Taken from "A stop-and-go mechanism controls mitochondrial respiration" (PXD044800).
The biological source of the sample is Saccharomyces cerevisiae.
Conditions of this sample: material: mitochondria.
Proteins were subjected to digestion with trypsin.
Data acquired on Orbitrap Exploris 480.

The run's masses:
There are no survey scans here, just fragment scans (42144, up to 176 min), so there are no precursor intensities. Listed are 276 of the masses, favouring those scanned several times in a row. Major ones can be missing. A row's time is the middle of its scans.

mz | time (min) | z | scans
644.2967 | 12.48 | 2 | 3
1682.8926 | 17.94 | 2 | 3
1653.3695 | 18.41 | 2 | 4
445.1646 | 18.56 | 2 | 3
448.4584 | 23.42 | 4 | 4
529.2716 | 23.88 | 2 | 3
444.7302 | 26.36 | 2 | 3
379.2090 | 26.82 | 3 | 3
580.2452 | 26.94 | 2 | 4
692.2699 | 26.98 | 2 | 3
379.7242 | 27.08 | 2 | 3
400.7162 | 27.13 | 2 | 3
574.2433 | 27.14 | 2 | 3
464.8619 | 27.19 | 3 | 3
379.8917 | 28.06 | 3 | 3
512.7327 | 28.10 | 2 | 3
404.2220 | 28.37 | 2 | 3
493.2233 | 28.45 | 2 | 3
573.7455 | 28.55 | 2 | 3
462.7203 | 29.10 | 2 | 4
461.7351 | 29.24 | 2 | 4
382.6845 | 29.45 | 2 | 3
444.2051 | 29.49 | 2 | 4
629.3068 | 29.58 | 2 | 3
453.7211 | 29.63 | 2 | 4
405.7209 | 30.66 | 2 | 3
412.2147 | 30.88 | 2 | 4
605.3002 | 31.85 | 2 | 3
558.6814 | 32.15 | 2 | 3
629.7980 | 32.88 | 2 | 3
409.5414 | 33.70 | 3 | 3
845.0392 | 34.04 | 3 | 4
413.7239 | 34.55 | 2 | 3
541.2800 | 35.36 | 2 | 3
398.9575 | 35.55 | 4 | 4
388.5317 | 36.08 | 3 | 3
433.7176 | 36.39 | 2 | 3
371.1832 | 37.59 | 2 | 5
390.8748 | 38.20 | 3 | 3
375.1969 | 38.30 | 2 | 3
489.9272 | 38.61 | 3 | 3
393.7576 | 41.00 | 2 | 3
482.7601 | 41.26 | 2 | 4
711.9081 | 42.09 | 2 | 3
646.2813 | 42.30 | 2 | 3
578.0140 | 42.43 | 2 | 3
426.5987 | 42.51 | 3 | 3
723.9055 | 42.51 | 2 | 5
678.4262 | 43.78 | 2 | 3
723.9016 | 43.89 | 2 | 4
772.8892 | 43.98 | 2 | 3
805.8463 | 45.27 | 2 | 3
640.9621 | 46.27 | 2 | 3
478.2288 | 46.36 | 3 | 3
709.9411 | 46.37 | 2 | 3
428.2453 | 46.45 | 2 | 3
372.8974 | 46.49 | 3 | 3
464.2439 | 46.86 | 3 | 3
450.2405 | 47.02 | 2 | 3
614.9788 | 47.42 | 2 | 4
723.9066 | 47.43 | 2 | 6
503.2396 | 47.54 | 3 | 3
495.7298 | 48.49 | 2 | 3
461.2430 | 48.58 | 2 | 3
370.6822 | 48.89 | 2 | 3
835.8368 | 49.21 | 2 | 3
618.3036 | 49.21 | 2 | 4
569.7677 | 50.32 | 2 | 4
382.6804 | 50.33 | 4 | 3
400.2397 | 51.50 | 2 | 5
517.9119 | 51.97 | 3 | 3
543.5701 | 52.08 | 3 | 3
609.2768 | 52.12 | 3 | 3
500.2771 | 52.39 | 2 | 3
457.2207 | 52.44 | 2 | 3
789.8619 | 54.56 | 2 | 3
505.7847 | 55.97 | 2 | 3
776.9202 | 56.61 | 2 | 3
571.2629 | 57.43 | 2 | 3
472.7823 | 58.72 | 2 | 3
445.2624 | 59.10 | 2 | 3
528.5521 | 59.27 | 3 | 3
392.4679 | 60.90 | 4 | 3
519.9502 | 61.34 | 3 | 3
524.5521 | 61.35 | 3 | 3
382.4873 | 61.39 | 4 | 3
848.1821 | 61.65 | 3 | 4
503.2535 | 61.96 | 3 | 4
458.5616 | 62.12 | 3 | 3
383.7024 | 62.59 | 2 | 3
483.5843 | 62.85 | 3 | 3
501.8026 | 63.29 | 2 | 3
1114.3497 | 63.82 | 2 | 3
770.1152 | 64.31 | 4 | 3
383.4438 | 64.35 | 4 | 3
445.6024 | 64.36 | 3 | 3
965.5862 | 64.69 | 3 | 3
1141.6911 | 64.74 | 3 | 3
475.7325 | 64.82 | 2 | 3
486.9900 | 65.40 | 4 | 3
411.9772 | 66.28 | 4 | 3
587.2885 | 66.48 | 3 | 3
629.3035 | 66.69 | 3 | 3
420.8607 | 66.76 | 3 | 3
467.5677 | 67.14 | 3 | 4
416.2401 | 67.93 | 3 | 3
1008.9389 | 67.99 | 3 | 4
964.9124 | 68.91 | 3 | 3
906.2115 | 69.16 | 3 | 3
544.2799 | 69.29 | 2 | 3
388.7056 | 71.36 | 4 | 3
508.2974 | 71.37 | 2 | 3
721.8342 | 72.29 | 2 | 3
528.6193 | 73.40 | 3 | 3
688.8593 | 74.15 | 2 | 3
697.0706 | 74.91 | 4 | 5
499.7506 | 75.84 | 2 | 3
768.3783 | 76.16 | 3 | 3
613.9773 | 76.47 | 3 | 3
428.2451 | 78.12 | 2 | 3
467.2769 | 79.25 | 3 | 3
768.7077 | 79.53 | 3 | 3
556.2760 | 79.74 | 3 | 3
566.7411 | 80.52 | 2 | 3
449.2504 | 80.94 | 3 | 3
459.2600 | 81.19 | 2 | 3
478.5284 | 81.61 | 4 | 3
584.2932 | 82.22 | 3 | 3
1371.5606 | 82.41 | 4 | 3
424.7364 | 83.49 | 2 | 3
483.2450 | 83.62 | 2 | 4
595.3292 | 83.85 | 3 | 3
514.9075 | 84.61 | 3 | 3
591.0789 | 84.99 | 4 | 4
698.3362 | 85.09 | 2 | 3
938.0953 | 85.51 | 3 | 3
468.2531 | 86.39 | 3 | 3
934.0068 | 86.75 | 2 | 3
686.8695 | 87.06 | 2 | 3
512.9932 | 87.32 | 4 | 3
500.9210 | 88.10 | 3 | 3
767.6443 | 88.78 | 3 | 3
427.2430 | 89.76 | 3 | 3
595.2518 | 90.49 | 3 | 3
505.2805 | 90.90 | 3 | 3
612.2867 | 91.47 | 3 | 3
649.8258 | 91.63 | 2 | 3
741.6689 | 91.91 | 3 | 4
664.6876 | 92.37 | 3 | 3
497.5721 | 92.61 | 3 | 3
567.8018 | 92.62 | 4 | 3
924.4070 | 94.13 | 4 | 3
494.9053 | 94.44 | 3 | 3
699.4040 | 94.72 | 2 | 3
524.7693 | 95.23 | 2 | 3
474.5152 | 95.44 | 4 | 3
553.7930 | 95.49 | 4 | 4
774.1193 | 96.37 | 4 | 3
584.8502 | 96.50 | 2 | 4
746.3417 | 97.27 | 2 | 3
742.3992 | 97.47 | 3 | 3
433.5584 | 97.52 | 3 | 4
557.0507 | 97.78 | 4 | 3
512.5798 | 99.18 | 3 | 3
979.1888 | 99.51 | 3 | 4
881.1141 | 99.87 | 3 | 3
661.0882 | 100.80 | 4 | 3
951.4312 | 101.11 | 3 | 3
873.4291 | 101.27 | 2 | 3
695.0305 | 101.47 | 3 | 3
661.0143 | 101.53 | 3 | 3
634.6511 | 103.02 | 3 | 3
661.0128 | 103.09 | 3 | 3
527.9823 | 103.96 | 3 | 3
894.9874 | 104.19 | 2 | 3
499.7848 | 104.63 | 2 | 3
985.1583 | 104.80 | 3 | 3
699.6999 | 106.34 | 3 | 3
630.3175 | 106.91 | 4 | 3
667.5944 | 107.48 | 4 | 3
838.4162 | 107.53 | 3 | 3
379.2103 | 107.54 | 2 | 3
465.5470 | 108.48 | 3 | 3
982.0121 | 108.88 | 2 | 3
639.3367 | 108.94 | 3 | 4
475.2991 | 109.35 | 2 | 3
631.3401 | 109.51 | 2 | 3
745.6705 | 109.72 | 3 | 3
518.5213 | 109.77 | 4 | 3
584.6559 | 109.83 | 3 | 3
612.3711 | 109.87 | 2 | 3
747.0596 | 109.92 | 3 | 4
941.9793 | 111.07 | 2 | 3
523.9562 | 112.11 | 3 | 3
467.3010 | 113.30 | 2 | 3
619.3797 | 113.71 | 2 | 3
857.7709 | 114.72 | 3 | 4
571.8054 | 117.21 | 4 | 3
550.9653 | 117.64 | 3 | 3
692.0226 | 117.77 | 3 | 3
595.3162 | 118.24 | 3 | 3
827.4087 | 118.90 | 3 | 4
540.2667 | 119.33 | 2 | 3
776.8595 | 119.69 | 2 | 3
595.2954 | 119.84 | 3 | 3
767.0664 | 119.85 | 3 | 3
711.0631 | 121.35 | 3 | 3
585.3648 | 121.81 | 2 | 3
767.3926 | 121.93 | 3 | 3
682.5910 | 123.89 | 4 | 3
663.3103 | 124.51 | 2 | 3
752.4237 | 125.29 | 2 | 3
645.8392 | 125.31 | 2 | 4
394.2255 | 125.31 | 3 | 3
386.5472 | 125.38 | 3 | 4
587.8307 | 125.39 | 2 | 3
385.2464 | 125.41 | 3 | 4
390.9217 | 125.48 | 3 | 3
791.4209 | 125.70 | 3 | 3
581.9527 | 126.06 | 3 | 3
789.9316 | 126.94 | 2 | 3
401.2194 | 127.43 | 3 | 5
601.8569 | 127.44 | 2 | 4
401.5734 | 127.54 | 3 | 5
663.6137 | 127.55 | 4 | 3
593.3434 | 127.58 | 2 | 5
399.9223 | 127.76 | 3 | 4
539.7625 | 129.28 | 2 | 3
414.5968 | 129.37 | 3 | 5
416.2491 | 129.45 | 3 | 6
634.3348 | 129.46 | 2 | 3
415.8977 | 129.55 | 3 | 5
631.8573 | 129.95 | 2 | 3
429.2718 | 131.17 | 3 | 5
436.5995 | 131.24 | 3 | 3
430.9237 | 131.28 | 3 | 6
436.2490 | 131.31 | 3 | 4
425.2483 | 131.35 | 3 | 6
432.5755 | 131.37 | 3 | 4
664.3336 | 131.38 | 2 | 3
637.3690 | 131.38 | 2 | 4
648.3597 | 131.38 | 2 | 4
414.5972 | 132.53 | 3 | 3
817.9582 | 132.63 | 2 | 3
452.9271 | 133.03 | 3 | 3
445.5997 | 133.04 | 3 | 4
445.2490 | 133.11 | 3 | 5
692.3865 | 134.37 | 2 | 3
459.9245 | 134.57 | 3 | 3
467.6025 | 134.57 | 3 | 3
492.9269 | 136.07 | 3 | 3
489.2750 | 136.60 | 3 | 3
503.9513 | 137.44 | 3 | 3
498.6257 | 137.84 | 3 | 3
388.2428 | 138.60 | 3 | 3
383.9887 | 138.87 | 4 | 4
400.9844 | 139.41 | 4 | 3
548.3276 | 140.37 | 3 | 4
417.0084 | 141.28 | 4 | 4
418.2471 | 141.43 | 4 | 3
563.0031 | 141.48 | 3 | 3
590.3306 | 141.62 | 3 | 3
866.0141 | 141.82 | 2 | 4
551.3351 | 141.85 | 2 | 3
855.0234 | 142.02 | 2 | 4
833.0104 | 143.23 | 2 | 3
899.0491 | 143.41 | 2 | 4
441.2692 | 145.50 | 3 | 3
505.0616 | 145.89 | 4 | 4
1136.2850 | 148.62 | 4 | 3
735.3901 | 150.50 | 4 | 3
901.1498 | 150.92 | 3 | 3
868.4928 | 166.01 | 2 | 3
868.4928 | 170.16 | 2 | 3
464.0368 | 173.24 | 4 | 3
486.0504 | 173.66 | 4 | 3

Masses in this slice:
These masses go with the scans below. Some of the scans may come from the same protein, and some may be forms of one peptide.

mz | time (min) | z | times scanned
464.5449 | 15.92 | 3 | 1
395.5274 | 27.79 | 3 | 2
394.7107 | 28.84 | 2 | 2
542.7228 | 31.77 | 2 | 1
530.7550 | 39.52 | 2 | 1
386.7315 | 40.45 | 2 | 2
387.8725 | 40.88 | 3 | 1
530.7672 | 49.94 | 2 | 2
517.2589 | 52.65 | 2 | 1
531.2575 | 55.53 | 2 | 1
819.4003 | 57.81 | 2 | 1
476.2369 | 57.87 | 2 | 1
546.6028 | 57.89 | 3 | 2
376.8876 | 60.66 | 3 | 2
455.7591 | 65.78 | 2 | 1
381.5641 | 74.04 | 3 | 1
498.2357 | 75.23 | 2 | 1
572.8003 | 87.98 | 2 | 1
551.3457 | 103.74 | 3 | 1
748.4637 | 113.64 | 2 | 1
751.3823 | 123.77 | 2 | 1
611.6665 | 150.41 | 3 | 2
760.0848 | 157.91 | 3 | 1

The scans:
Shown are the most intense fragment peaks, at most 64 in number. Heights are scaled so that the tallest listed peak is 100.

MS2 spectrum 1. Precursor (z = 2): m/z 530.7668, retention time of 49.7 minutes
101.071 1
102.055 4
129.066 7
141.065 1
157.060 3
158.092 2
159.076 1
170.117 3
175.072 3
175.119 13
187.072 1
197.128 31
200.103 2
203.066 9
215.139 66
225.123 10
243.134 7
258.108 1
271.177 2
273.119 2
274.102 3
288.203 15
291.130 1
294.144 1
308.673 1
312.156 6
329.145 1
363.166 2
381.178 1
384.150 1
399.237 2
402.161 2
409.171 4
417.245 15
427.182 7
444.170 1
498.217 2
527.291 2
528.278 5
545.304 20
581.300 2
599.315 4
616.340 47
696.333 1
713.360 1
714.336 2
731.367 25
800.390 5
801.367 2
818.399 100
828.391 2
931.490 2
Best candidate: EISDAQEIR
How sure: confident
Fragment assignments:
imm. Q: 101.07
a1: 102.06
y1-NH3: 158.09
int DA-CO: 159.08
int SD-CO: 175.07
y1: 175.12
int DA: 187.07
int AQ: 200.10
int SD: 203.07
a2: 215.14
b2-H2O: 225.12
b2: 243.13
int QE: 258.11
y2-NH3: 271.18
int SDA: 274.10
y2: 288.20
y5^2: 308.67
b3-H2O: 312.16
int AQE: 329.15
y3-H2O: 399.24
int SDAQ: 402.16
y3: 417.25
b4-H2O: 427.18
int DAQE: 444.17
b5-H2O: 498.22
y4-H2O: 527.29
y4-NH3: 528.28
y4: 545.30
y5-NH3: 599.32
y5: 616.34
y6-H2O: 713.36
y6-NH3: 714.34
y6: 731.37
y7-H2O: 800.39
y7-NH3: 801.37
y7: 818.40
y8: 931.49

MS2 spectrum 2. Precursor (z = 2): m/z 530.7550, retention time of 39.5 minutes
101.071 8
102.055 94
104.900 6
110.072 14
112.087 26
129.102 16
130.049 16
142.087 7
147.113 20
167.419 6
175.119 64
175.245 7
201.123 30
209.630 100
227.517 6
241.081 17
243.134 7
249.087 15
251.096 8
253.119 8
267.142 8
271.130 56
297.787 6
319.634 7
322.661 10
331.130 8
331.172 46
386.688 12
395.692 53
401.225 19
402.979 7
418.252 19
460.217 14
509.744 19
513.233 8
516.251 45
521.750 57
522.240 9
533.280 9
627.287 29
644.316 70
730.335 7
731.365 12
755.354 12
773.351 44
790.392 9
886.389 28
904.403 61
Best candidate: [+27.9949]-LEEQDSRR
How sure: likely
Fragment assignments:
imm. Q: 101.07
imm. E: 102.06
imm. R-NH3: 112.09
b1: 142.09
y1: 175.12
a2: 243.13
b2-H2O: 253.12
y4^2: 267.14
b2: 271.13
y5-NH3^2: 322.66
y5^2: 331.17
y6-H2O^2: 386.69
y6^2: 395.69
y3-NH3: 401.23
y3: 418.25
y7^2: 460.22
y4-NH3: 516.25
prec-H2O^2: 521.75
prec-NH3^2: 522.24
y4: 533.28
y5-NH3: 644.32
y6-NH3: 773.35
y6: 790.39
b7: 886.39

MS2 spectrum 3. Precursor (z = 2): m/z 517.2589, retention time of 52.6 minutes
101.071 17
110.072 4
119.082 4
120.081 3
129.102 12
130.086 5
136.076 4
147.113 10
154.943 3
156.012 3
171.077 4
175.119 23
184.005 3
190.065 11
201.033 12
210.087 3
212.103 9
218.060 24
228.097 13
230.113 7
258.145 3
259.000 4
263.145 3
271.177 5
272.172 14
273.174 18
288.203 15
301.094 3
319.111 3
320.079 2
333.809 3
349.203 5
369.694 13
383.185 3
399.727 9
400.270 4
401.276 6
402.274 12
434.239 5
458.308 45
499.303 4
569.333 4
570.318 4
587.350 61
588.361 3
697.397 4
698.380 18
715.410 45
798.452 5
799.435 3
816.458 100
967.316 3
Best candidate: GC[+57.0215]TQEGILR
How sure: confident
Fragment assignments:
imm. Q: 101.07
y1: 175.12
a2: 190.07
int TQ-H2O: 212.10
b2: 218.06
int TQ: 230.11
y2-NH3: 271.18
y2: 288.20
b3-H2O: 301.09
b3: 319.11
y6-H2O^2: 349.20
y7-H2O^2: 399.73
y4: 458.31
y5: 587.35
y6-H2O: 697.40
y6-NH3: 698.38
y6: 715.41
y7-H2O: 798.45
y7-NH3: 799.44
y7: 816.46

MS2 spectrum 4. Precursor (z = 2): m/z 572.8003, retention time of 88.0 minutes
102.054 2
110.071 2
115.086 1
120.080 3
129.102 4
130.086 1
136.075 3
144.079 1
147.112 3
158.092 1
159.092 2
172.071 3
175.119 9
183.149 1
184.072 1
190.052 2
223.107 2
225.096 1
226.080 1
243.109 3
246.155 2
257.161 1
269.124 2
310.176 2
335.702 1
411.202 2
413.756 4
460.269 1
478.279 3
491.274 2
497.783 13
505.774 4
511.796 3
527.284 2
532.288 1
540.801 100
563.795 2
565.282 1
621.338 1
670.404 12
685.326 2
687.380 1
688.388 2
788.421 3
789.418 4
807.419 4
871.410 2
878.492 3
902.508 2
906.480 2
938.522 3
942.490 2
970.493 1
Best candidate: [+42.0106]-M[+15.9949]ERPLWVR
How sure: confident
Fragment assignments:
imm. E: 102.05
y1-NH3: 158.09
imm. W: 159.09
y1: 175.12
b1: 190.05
y2-NH3: 257.16
y5^2: 335.70
y6^2: 413.76
y3: 460.27
y7^2: 478.28
prec-CH4SO^2: 540.80
prec-H2O^2: 563.80
b5-CH4SO: 621.34
y5: 670.40
b5: 685.33
b6-CH4SO: 807.42
b6: 871.41
b7-CH4SO: 906.48
y7-NH3: 938.52
a7: 942.49
b7: 970.49

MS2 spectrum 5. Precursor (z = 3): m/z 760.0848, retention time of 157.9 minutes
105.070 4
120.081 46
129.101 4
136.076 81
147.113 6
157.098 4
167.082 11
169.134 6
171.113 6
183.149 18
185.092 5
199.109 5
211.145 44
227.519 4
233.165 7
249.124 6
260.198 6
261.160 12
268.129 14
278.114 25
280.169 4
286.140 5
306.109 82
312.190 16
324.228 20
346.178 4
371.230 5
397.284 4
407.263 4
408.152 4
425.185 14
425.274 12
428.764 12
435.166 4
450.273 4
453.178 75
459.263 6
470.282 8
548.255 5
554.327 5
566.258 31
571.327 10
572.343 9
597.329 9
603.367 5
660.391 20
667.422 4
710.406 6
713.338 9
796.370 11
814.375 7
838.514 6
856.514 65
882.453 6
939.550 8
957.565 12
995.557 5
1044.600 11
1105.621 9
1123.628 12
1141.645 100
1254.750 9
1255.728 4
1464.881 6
Best candidate: [+27.9949]-NYFLFTPLLPSTPVGTIELK
How sure: probable
Fragment assignments:
imm. F: 120.08
y1-H2O: 129.10
imm. Y: 136.08
y1: 147.11
int VG: 157.10
int PS-H2O: 167.08
int TP-CO: 171.11
int PL-CO: 183.15
int PS: 185.09
int TP: 199.11
int PL: 211.15
int FL-CO: 233.17
int FT: 249.12
y2: 260.20
int FL: 261.16
int PST-H2O: 268.13
a2: 278.11
int PST: 286.14
b2: 306.11
int TPL: 312.19
int PLL: 324.23
int FTP: 346.18
y3-H2O: 371.23
a3: 425.19
int TPLL: 425.27
y8^2: 428.76
b3-H2O: 435.17
b3: 453.18
int LFTP: 459.26
y9-H2O^2: 470.28
b4-H2O: 548.26
b4: 566.26
y11^2: 571.33
int PVGTIE: 597.33
y5: 603.37
y6: 660.39
b5: 713.34
b6-H2O: 796.37
b6: 814.38
y8-H2O: 838.51
y8: 856.51
y9-H2O: 939.55
y9: 957.57
y10: 1044.60
y11-H2O: 1123.63
y11: 1141.65
y12: 1254.75
y14: 1464.88

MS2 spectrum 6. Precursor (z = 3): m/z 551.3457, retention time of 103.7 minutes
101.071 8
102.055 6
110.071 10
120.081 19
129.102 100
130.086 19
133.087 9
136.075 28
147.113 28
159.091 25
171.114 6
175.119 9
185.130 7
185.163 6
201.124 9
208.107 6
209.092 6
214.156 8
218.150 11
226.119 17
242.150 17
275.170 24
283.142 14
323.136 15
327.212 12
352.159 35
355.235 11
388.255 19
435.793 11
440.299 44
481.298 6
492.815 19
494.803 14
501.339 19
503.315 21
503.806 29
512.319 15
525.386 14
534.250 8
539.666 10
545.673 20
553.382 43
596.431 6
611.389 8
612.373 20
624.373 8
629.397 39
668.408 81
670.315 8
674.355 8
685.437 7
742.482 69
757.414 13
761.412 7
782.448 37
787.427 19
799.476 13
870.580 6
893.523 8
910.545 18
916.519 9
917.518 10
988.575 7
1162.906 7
Best candidate: RGLLIDNKLQLLGAK
How sure: confident
Fragment assignments:
imm. Q: 101.07
y1-H2O: 129.10
y1-NH3: 130.09
y1: 147.11
int GL: 171.11
y2-NH3: 201.12
int LQ-CO: 214.16
y2: 218.15
int LQ: 242.15
y3: 275.17
b3: 327.21
int LQL: 355.24
y4: 388.26
y8^2: 435.79
b4: 440.30
y9^2: 492.82
y5: 501.34
b9-H2O^2: 503.32
b9-NH3^2: 503.81
b9^2: 512.32
a5: 525.39
prec-NH3^3: 545.67
b5: 553.38
y6-NH3: 612.37
b11-NH3^2: 624.37
y6: 629.40
b6: 668.41
y7: 742.48
b7: 782.45
y8: 870.58
b8-NH3: 893.52
b8: 910.55

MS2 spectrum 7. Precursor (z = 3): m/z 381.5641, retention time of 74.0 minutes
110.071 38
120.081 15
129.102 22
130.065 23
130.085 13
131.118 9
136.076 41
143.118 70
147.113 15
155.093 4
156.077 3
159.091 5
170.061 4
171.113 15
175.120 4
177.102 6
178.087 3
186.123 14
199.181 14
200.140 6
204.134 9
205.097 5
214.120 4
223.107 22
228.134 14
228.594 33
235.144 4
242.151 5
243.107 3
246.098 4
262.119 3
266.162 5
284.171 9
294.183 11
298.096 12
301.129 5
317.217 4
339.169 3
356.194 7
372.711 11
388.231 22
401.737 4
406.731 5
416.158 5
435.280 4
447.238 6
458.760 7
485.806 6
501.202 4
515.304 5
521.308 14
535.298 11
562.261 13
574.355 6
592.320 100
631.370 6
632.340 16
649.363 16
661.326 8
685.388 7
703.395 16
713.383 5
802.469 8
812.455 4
Best candidate: LLNVEKEIGK
How sure: probable
Fragment assignments:
y1-H2O: 129.10
y1-NH3: 130.09
y1: 147.11
y2-H2O: 186.12
a2: 199.18
y2: 204.13
y3: 317.22
y7^2: 401.74
y8^2: 458.76
y9^2: 515.30
y5: 574.36
y6-H2O: 685.39
y6: 703.40
y7: 802.47

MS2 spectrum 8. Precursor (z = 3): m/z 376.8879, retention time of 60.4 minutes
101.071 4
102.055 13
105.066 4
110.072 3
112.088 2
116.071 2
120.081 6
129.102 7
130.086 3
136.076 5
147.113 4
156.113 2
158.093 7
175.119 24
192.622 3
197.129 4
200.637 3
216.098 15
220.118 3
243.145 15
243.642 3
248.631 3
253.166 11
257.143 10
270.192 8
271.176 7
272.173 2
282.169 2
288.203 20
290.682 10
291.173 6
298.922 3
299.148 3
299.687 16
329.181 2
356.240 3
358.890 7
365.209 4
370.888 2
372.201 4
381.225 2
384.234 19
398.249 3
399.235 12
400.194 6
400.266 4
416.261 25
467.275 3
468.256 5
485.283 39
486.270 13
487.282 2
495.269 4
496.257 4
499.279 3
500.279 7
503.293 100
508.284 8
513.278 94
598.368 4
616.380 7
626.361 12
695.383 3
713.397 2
Best candidate: IRNELSQLR
How sure: confident
Fragment assignments:
imm. Q: 101.07
imm. E: 102.06
imm. R-NH3: 112.09
y1-NH3: 158.09
y1: 175.12
b3^2: 192.62
int SQ: 216.10
y4-H2O^2: 243.15
b4-NH3^2: 248.63
b2-NH3: 253.17
b4^2: 257.14
b2: 270.19
y2-NH3: 271.18
y2: 288.20
y5-H2O^2: 299.69
int LSQ: 329.18
a3: 356.24
prec-H2O^3: 370.89
b3: 384.23
y3-H2O: 398.25
y3-NH3: 399.24
int RNE: 400.19
y3: 416.26
y4-H2O: 485.28
y4-NH3: 486.27
b4-H2O: 495.27
b4-NH3: 496.26
y8-H2O^2: 499.28
y4: 503.29
y8^2: 508.28
b4: 513.28
y5-H2O: 598.37
y5: 616.38
b5: 626.36
b6-H2O: 695.38
b6: 713.40

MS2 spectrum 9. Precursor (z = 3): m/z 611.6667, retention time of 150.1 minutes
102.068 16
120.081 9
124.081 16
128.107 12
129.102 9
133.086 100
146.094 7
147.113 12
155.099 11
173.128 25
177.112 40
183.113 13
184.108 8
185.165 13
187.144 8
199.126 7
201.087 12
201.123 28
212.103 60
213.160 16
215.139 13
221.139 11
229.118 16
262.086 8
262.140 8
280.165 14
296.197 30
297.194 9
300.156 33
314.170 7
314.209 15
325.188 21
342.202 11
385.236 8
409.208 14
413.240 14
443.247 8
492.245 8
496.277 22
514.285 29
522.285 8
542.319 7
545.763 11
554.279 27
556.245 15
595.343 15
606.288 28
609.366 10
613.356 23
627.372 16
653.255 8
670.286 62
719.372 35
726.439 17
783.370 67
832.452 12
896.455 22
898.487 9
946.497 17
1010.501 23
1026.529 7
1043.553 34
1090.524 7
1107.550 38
Best candidate: VTLVEALPNILNM[+15.9949]FDK
How sure: confident
Fragment assignments:
imm. F: 120.08
y1-H2O: 129.10
y1: 147.11
a2: 173.13
b2-H2O: 183.11
int PN-CO: 184.11
int LV-CO: 185.17
int TL-CO: 187.14
int EA: 201.09
b2: 201.12
int PN: 212.10
int LV: 213.16
int TL: 215.14
int VE: 229.12
int NM[+15.9949]: 262.09
y2: 262.14
b3-H2O: 296.20
int VEA: 300.16
int EAL: 314.17
b3: 314.21
int LPN: 325.19
int LVE: 342.20
y3: 409.21
int LVEA: 413.24
int TLVE: 443.25
y4-CH4SO: 492.25
b5: 542.32
y9-NH3^2: 545.76
y9^2: 554.28
y4: 556.25
b6-H2O: 595.34
y5-CH4SO: 606.29
b6: 613.36
y5-NH3: 653.26
y5: 670.29
y6-CH4SO: 719.37
b7: 726.44
y6: 783.37
y7-CH4SO: 832.45
y7: 896.46
y8-CH4SO: 946.50
y8: 1010.50
y9-CH4SO: 1043.55
y9-NH3: 1090.52
y9: 1107.55

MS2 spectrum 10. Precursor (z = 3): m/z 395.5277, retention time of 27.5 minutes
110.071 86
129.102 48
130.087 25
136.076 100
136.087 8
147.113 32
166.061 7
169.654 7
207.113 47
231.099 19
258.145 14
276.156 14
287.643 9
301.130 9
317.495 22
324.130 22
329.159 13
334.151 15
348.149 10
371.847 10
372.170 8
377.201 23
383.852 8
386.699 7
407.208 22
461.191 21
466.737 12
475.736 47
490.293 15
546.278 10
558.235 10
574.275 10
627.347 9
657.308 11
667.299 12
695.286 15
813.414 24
Best candidate: AYHGEHLTEK
How sure: confident
Fragment assignments:
imm. H: 110.07
y1-H2O: 129.10
y1-NH3: 130.09
imm. Y: 136.08
y1: 147.11
a2: 207.11
int TE: 231.10
y2-H2O: 258.15
y2: 276.16
int YH: 301.13
y8^3: 317.50
int HGE: 324.13
b6^2: 348.15
y9^3: 371.85
b3: 372.17
y3: 377.20
y7^2: 407.21
int HGEH: 461.19
y8-H2O^2: 466.74
y8^2: 475.74
y4: 490.29
b5: 558.24
y5: 627.35
a6: 667.30
b6: 695.29
y7: 813.41

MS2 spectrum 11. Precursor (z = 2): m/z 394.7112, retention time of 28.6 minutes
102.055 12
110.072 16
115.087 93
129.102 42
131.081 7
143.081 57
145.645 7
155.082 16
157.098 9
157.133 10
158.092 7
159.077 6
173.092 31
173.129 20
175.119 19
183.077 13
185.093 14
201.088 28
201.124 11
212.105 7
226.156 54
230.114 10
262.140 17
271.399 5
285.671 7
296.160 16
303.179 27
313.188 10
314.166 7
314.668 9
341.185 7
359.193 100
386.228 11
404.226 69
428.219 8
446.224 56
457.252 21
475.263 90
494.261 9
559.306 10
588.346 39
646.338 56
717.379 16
Best candidate: AASLSPKD
How sure: confident
Fragment assignments:
a2: 115.09
int AS-CO: 131.08
b2: 143.08
int SP-CO: 157.10
int AS: 159.08
int SL-CO: 173.13
int SP: 185.09
int SL: 201.12
b3-H2O: 212.11
int PK: 226.16
b3: 230.11
y2: 262.14
int SPK: 313.19
y6-H2O^2: 314.67
y3-H2O: 341.19
y3: 359.19
y4-H2O: 428.22
y4: 446.22
y5: 559.31
y6: 646.34
y7: 717.38

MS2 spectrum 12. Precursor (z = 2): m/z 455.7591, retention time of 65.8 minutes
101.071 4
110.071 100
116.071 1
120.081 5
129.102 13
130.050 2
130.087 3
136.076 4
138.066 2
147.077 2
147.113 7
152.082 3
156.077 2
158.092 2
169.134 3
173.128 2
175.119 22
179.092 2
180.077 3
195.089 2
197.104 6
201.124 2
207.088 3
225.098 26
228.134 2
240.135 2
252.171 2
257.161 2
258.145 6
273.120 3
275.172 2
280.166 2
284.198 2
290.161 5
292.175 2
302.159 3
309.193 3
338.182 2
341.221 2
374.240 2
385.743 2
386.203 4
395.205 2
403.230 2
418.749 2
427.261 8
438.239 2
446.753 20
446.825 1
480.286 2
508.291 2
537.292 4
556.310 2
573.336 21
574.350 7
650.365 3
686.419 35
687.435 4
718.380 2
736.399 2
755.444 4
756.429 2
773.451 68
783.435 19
Best candidate: HSIGLLDR
How sure: confident
Fragment assignments:
imm. H: 110.07
y1-NH3: 158.09
int SI-CO: 173.13
y1: 175.12
a2: 197.10
int SI: 201.12
b2-H2O: 207.09
b2: 225.10
int SIG-H2O: 240.14
int SIG: 258.15
y2-NH3: 273.12
int IGL: 284.20
b3: 338.18
y3-NH3: 386.20
b4: 395.21
y3: 403.23
prec-H2O^2: 446.75
b5: 508.29
y5-NH3: 556.31
y5: 573.34
y6: 686.42
b7: 736.40
y7-H2O: 755.44
y7-NH3: 756.43
y7: 773.45

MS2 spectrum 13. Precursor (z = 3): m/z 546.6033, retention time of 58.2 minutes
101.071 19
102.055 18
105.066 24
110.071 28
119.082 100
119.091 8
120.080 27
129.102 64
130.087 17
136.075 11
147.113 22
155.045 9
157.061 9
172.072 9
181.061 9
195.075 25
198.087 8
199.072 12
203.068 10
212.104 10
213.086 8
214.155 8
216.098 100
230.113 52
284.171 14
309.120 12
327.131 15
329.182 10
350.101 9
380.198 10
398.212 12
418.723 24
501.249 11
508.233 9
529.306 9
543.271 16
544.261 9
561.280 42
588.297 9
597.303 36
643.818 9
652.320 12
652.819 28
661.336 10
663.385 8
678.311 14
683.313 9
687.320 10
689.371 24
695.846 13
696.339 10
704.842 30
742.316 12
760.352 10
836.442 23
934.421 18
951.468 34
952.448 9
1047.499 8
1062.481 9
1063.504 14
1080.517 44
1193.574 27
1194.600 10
Best candidate: TQSQIEDFKYNHK
How sure: confident
Fragment assignments:
imm. Q: 101.07
imm. E: 102.06
imm. H: 110.07
imm. F: 120.08
y1-H2O: 129.10
y1-NH3: 130.09
imm. Y: 136.08
y1: 147.11
int QS-H2O: 198.09
b2-H2O: 212.10
b2-NH3: 213.09
int QS: 216.10
b2: 230.11
y2: 284.17
int SQI: 329.18
y3: 398.21
y6^2: 418.72
y4-H2O: 543.27
y4-NH3: 544.26
y4: 561.28
y9-H2O^2: 588.30
y9^2: 597.30
y10-H2O^2: 652.32
y10-NH3^2: 652.82
y10^2: 661.34
b6: 687.32
y5: 689.37
y11-H2O^2: 695.85
y11-NH3^2: 696.34
y11^2: 704.84
y12-NH3^2: 760.35
y6: 836.44
y7: 951.47
y8-H2O: 1062.48
y8-NH3: 1063.50
y8: 1080.52
y9: 1193.57

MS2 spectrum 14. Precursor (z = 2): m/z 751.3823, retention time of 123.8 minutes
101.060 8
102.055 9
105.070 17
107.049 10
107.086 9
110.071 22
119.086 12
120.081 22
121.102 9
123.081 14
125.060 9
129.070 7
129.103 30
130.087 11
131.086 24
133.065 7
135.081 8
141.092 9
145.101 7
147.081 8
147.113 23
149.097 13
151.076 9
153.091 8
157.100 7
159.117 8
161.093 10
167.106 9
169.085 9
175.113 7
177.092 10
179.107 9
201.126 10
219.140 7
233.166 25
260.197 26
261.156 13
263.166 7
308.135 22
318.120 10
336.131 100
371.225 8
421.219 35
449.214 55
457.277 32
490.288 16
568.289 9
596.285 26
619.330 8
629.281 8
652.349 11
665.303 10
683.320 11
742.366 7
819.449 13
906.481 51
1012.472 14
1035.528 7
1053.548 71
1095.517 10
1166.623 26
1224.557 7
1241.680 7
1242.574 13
Best candidate: [-17.0265]-QSHLFSSLETELK
How sure: confident
Fragment assignments:
imm. E: 102.06
imm. H: 110.07
imm. F: 120.08
y1-H2O: 129.10
y1-NH3: 130.09
y1: 147.11
int SL: 201.13
y2: 260.20
a3: 308.14
b3-H2O: 318.12
b3: 336.13
y3-H2O: 371.23
a4: 421.22
b4: 449.21
y4: 490.29
a5: 568.29
b5: 596.29
y5: 619.33
y11^2: 652.35
b6-H2O: 665.30
b6: 683.32
prec-H2O^2: 742.37
y7: 819.45
y8: 906.48
b9: 1012.47
y9-H2O: 1035.53
y9: 1053.55
b10-H2O: 1095.52
y10: 1166.62
b11-H2O: 1224.56
b11: 1242.57

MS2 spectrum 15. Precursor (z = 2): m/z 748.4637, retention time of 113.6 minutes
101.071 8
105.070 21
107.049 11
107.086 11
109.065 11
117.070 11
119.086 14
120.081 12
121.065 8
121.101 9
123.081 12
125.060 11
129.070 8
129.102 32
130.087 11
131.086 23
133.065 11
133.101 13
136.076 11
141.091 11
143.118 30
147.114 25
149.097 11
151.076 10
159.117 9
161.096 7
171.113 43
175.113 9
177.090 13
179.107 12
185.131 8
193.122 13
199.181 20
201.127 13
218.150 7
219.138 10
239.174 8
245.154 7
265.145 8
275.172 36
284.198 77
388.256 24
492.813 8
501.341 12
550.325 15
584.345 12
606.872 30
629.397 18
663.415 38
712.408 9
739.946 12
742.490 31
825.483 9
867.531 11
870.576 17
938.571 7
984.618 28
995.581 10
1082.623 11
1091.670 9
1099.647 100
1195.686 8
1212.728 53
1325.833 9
Relative to scan 6, the neutral mass is about 156.10 Da lighter. Recurring here: scan 6's y2, y3, y4, y5, y6, y7, y8 and y9^2. Shifted by that mass: that scan's b3 to 171.11 (b2 here), b4 to 284.20 (b3 here).
Best candidate: GLLIDNKLQLLGAK
How sure: confident
Fragment assignments:
imm. Q: 101.07
y1-H2O: 129.10
y1-NH3: 130.09
a2: 143.12
y1: 147.11
b2: 171.11
y2-NH3: 201.13
y2: 218.15
y3: 275.17
b3: 284.20
y4: 388.26
y9^2: 492.81
y5: 501.34
y10^2: 550.33
y11^2: 606.87
y6: 629.40
y12^2: 663.42
prec-NH3^2: 739.95
y7: 742.49
b8: 867.53
y8: 870.58
y9: 984.62
b9: 995.58
y10-NH3: 1082.62
y10: 1099.65
y11-NH3: 1195.69
y11: 1212.73
y12: 1325.83

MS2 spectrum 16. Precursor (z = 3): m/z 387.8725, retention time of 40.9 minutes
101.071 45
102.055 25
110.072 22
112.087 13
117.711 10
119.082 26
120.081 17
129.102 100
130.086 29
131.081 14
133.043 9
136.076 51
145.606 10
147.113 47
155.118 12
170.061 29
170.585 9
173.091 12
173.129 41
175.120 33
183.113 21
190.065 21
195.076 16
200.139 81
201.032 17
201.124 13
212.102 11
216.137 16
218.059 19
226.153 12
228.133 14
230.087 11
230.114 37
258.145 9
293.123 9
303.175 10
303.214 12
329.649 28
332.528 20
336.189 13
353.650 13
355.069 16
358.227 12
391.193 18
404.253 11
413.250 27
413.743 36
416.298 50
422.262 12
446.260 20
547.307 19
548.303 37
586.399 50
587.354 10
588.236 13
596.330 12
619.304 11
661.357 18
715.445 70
Against scan 3, the neutral mass is about 128.09 Da heavier. Shared peaks include that scan's b2. Shifted by that mass: that scan's y1 to 303.21 (y2 here), y2 to 416.30 (y3 here), y4 to 586.40 (y5 here), y5 to 715.45 (y6 here).
Best candidate: GC[+57.0215]TQEGILRK
How sure: confident
Fragment assignments:
imm. Q: 101.07
imm. E: 102.06
imm. R-NH3: 112.09
y1-H2O: 129.10
y1-NH3: 130.09
imm. C(cam): 133.04
y1: 147.11
a2: 190.07
y3-NH3^2: 200.14
b2: 218.06
y2: 303.21
y6^2: 358.23
y7-H2O^2: 413.25
y7-NH3^2: 413.74
y3: 416.30
y5: 586.40
y6: 715.45

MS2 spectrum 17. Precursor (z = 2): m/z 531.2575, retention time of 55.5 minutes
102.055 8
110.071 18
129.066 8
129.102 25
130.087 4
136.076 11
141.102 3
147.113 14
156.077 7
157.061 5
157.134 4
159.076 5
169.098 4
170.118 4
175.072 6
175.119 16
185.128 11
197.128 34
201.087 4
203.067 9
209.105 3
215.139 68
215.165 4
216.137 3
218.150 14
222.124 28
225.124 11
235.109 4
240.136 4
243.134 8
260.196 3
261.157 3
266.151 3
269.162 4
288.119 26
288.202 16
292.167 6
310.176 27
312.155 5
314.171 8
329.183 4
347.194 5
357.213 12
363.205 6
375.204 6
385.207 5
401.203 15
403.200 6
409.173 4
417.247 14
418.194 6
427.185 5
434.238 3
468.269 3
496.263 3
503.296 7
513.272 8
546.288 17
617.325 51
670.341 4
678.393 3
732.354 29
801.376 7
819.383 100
Against scan 1, this peptide measures about 0.98 Da heavier. Recurring here: that scan's b2, y1, y2 and y3. Shifted by that mass: scan 1's y4 to 546.29, y5 to 617.33, y6 to 732.35, y7 to 819.38.
Best candidate: EISDAQ[+0.9840]EIR
How sure: confident
Fragment assignments:
a1: 102.06
int SD-CO: 175.07
y1: 175.12
int AQ[+0.9840]: 201.09
int SD: 203.07
a2: 215.14
b2-H2O: 225.12
b2: 243.13
y2: 288.20
b3-H2O: 312.16
y3: 417.25
b4-H2O: 427.19
y4: 546.29
y5: 617.33
y6: 732.35
y7-H2O: 801.38
y7: 819.38

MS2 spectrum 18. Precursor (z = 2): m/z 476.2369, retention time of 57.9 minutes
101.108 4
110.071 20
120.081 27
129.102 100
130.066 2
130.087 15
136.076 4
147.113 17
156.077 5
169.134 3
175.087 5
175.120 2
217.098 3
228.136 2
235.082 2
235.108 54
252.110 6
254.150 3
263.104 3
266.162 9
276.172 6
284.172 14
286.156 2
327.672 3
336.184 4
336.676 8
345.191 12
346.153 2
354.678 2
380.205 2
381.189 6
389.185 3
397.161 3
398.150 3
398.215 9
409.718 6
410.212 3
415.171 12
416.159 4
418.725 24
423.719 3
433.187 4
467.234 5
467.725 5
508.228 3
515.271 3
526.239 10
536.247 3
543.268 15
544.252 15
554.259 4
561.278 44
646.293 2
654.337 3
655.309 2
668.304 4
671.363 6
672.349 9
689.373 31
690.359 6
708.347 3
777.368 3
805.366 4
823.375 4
Against scan 13, the neutral mass is about 686.33 Da lighter. The peaks in common include scan 13's y1, y2, y3, y4, y5 and y6^2.
Best candidate: DFKYNHK
How sure: confident
Fragment assignments:
imm. K: 101.11
imm. H: 110.07
imm. F: 120.08
y1-H2O: 129.10
y1-NH3: 130.09
imm. Y: 136.08
y1: 147.11
a2: 235.11
int NH: 252.11
b2: 263.10
y2-H2O: 266.16
int FK: 276.17
y2: 284.17
y5-NH3^2: 336.68
y5^2: 345.19
y3-H2O: 380.21
y3-NH3: 381.19
y3: 398.22
y6-NH3^2: 410.21
int YNH: 415.17
y6^2: 418.73
prec-H2O^2: 467.23
prec-NH3^2: 467.73
b4-H2O: 536.25
y4-H2O: 543.27
y4-NH3: 544.25
b4: 554.26
y4: 561.28
b5: 668.30
y5-NH3: 672.35
y5: 689.37
a6: 777.37
b6: 805.37

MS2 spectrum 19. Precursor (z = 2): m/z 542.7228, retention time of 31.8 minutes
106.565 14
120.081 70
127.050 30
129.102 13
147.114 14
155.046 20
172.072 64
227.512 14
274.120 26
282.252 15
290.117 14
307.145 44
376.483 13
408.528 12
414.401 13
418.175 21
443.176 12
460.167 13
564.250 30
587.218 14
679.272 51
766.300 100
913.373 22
Best candidate: GNFSDEQC[+57.0215]K
How sure: confident
Fragment assignments:
imm. F: 120.08
y1-H2O: 129.10
y1: 147.11
b2-NH3: 155.05
b2: 172.07
y2-NH3: 290.12
y2: 307.15
y3-NH3: 418.18
int SDEQ: 460.17
y4: 564.25
y5: 679.27
y6: 766.30
y7: 913.37

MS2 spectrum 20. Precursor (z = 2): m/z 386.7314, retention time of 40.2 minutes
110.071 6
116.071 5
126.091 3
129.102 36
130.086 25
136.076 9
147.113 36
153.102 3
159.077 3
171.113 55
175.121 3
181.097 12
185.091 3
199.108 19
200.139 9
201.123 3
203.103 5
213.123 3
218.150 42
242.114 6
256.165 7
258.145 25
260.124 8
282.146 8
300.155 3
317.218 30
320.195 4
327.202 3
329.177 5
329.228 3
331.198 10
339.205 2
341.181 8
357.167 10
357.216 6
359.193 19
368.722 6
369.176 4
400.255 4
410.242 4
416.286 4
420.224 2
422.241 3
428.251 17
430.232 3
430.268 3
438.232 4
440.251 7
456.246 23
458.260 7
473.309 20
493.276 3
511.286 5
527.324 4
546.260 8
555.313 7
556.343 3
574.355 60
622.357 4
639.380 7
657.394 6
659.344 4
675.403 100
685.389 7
Best candidate: PTTGVVAK
How sure: confident
Fragment assignments:
y1-H2O: 129.10
y1-NH3: 130.09
y1: 147.11
int TG: 159.08
a2: 171.11
b2-H2O: 181.10
int TT-H2O: 185.09
b2: 199.11
y2-H2O: 200.14
y2-NH3: 201.12
int TT: 203.10
y2: 218.15
int TTG-H2O: 242.11
int GVV: 256.17
int TGV: 258.15
int TTG: 260.12
b3-H2O: 282.15
b3: 300.16
y3: 317.22
int GVVA: 327.20
int TGVV: 357.22
int TTGV: 359.19
y4: 416.29
a5: 428.25
b5-H2O: 438.23
b5: 456.25
y5: 473.31
b6: 555.31
y6-H2O: 556.34
y6: 574.36
y7-H2O: 657.39
y7: 675.40

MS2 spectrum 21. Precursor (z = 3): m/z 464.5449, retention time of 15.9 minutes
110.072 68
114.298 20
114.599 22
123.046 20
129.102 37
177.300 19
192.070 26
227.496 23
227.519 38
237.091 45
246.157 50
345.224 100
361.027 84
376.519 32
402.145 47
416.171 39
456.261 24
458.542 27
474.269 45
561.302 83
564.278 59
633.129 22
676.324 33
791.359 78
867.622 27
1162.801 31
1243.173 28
Best candidate: M[+31.9898]THAKDDSEVAR
How sure: probable
Fragment assignments:
imm. H: 110.07
y2: 246.16
y3: 345.22
y10^3: 376.52
b3: 402.15
b7^2: 416.17
y4-H2O: 456.26
prec-H2O^3: 458.54
y4: 474.27
y5: 561.30
y10^2: 564.28
y6: 676.32
y7: 791.36

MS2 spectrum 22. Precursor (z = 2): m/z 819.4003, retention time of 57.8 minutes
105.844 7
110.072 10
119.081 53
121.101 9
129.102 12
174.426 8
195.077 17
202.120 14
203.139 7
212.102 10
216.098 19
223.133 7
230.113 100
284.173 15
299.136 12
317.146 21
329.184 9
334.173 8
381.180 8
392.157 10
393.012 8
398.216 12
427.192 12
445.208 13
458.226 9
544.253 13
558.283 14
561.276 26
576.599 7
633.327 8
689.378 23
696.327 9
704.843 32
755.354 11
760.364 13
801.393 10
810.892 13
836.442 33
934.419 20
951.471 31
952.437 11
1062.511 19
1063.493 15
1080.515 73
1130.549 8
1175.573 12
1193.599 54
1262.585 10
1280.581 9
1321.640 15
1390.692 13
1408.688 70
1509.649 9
Same neutral mass as scan 13, in a different charge state and at about the same time. Shared peaks include that scan's y3, y4, y5, y6, y7, y8, y9 and y11^2.
Best candidate: TQSQIEDFKYNHK
How sure: confident
Fragment assignments:
imm. H: 110.07
y1-H2O: 129.10
a2: 202.12
b2-H2O: 212.10
int QS: 216.10
b2: 230.11
y2: 284.17
b3-H2O: 299.14
b3: 317.15
int SQI: 329.18
y3: 398.22
b4-H2O: 427.19
b4: 445.21
int SQIE: 458.23
y4-NH3: 544.25
b5: 558.28
y4: 561.28
y5: 689.38
y11-NH3^2: 696.33
y11^2: 704.84
y12-NH3^2: 760.36
prec-NH3^2: 810.89
y6: 836.44
y7: 951.47
y8-H2O: 1062.51
y8-NH3: 1063.49
y8: 1080.52
y9-H2O: 1175.57
y9: 1193.60
y10: 1321.64
y11-H2O: 1390.69
y11: 1408.69

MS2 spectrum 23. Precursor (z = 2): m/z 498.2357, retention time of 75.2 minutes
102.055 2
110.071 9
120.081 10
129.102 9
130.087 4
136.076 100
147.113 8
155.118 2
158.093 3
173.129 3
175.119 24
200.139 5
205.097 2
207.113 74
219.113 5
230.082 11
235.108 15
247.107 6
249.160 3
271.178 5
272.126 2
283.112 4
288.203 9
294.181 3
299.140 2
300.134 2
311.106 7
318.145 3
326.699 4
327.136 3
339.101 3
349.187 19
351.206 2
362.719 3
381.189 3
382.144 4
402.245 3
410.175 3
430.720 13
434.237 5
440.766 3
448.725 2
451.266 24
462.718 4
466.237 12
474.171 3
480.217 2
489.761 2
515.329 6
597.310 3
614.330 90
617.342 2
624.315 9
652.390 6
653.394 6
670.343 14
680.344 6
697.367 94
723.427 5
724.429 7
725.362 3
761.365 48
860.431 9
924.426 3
Best candidate: AYM[+15.9949]YYLR
How sure: confident
Fragment assignments:
imm. Y: 136.08
y1-NH3: 158.09
y1: 175.12
a2: 207.11
b2: 235.11
y2-NH3: 271.18
int YM[+15.9949]-CO: 283.11
y2: 288.20
int YY-CO: 299.14
int YM[+15.9949]: 311.11
b3-CH4SO: 318.15
int YY: 327.14
y5-CH4SO^2: 349.19
y5^2: 381.19
b3: 382.14
y6-CH4SO^2: 430.72
y3-NH3: 434.24
y3: 451.27
y6^2: 462.72
prec-CH4SO^2: 466.24
int YM[+15.9949]Y: 474.17
y4: 614.33
y5-CH4SO: 697.37
y5: 761.37
y6-CH4SO: 860.43
y6: 924.43

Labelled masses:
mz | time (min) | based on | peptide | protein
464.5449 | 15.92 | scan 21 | M[+31.9898]THAKDDSEVAR | NDE1
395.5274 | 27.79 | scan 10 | AYHGEHLTEK | NAM9
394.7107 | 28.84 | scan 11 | AASLSPKD | NDE1
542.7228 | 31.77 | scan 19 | GNFSDEQC[+57.0215]K | YLR283W
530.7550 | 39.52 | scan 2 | [+27.9949]-LEEQDSRR (uncertain) | NDE1, if the peptide is right
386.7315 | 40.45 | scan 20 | PTTGVVAK | NDE1
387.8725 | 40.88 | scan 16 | GC[+57.0215]TQEGILRK | NAM9
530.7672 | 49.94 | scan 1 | EISDAQEIR | NDE1
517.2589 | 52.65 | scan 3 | GC[+57.0215]TQEGILR | NAM9
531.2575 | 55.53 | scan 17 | EISDAQ[+0.9840]EIR | NDE1
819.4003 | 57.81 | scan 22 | TQSQIEDFKYNHK | NDE1
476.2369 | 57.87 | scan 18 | DFKYNHK | NDE1
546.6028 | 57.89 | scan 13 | TQSQIEDFKYNHK | NDE1
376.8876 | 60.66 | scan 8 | IRNELSQLR | CBP4
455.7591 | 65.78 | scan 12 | HSIGLLDR | YLR283W
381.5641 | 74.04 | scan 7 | LLNVEKEIGK | NAM9
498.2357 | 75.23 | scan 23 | AYM[+15.9949]YYLR | NAM9
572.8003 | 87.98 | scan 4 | [+42.0106]-M[+15.9949]ERPLWVR | CBP4
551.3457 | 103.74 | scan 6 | RGLLIDNKLQLLGAK | NDE1
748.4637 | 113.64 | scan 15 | GLLIDNKLQLLGAK | NDE1
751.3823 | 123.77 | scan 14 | [-17.0265]-QSHLFSSLETELK | YLR283W
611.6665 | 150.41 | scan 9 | VTLVEALPNILNM[+15.9949]FDK | NDE1
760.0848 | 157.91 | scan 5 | [+27.9949]-NYFLFTPLLPSTPVGTIELK | NDE1

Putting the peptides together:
- Scans 1, 5, 6, 9, 11, 13, 15, 17, 18, 20, 21 and 22: 10 peptides of External NADH-ubiquinone oxidoreductase 1, mitochondrial (NDE1, P40215). These scans cover residues 53-60, 145-164, 243-251, 261-268, 314-329, 403-417, 463-474 and 482-494 of its 560 residues. Scan 2 may belong here too.
- Scans 3, 7, 10, 16 and 23: 5 peptides of Small ribosomal subunit protein uS4m (NAM9, P27929). These scans cover residues 54-63, 238-257 and 477-483 of its 486 residues.
- Scans 4 and 8: 2 peptides of Assembly factor CBP4 (CBP4, P37267). These scans cover residues 1-8 and 116-124 of its 147 residues.
- Scans 12, 14 and 19: 3 peptides of Uncharacterized protein YLR283W, mitochondrial (YLR283W, Q05867). These scans cover residues 74-81, 115-123 and 154-166 of its 314 residues.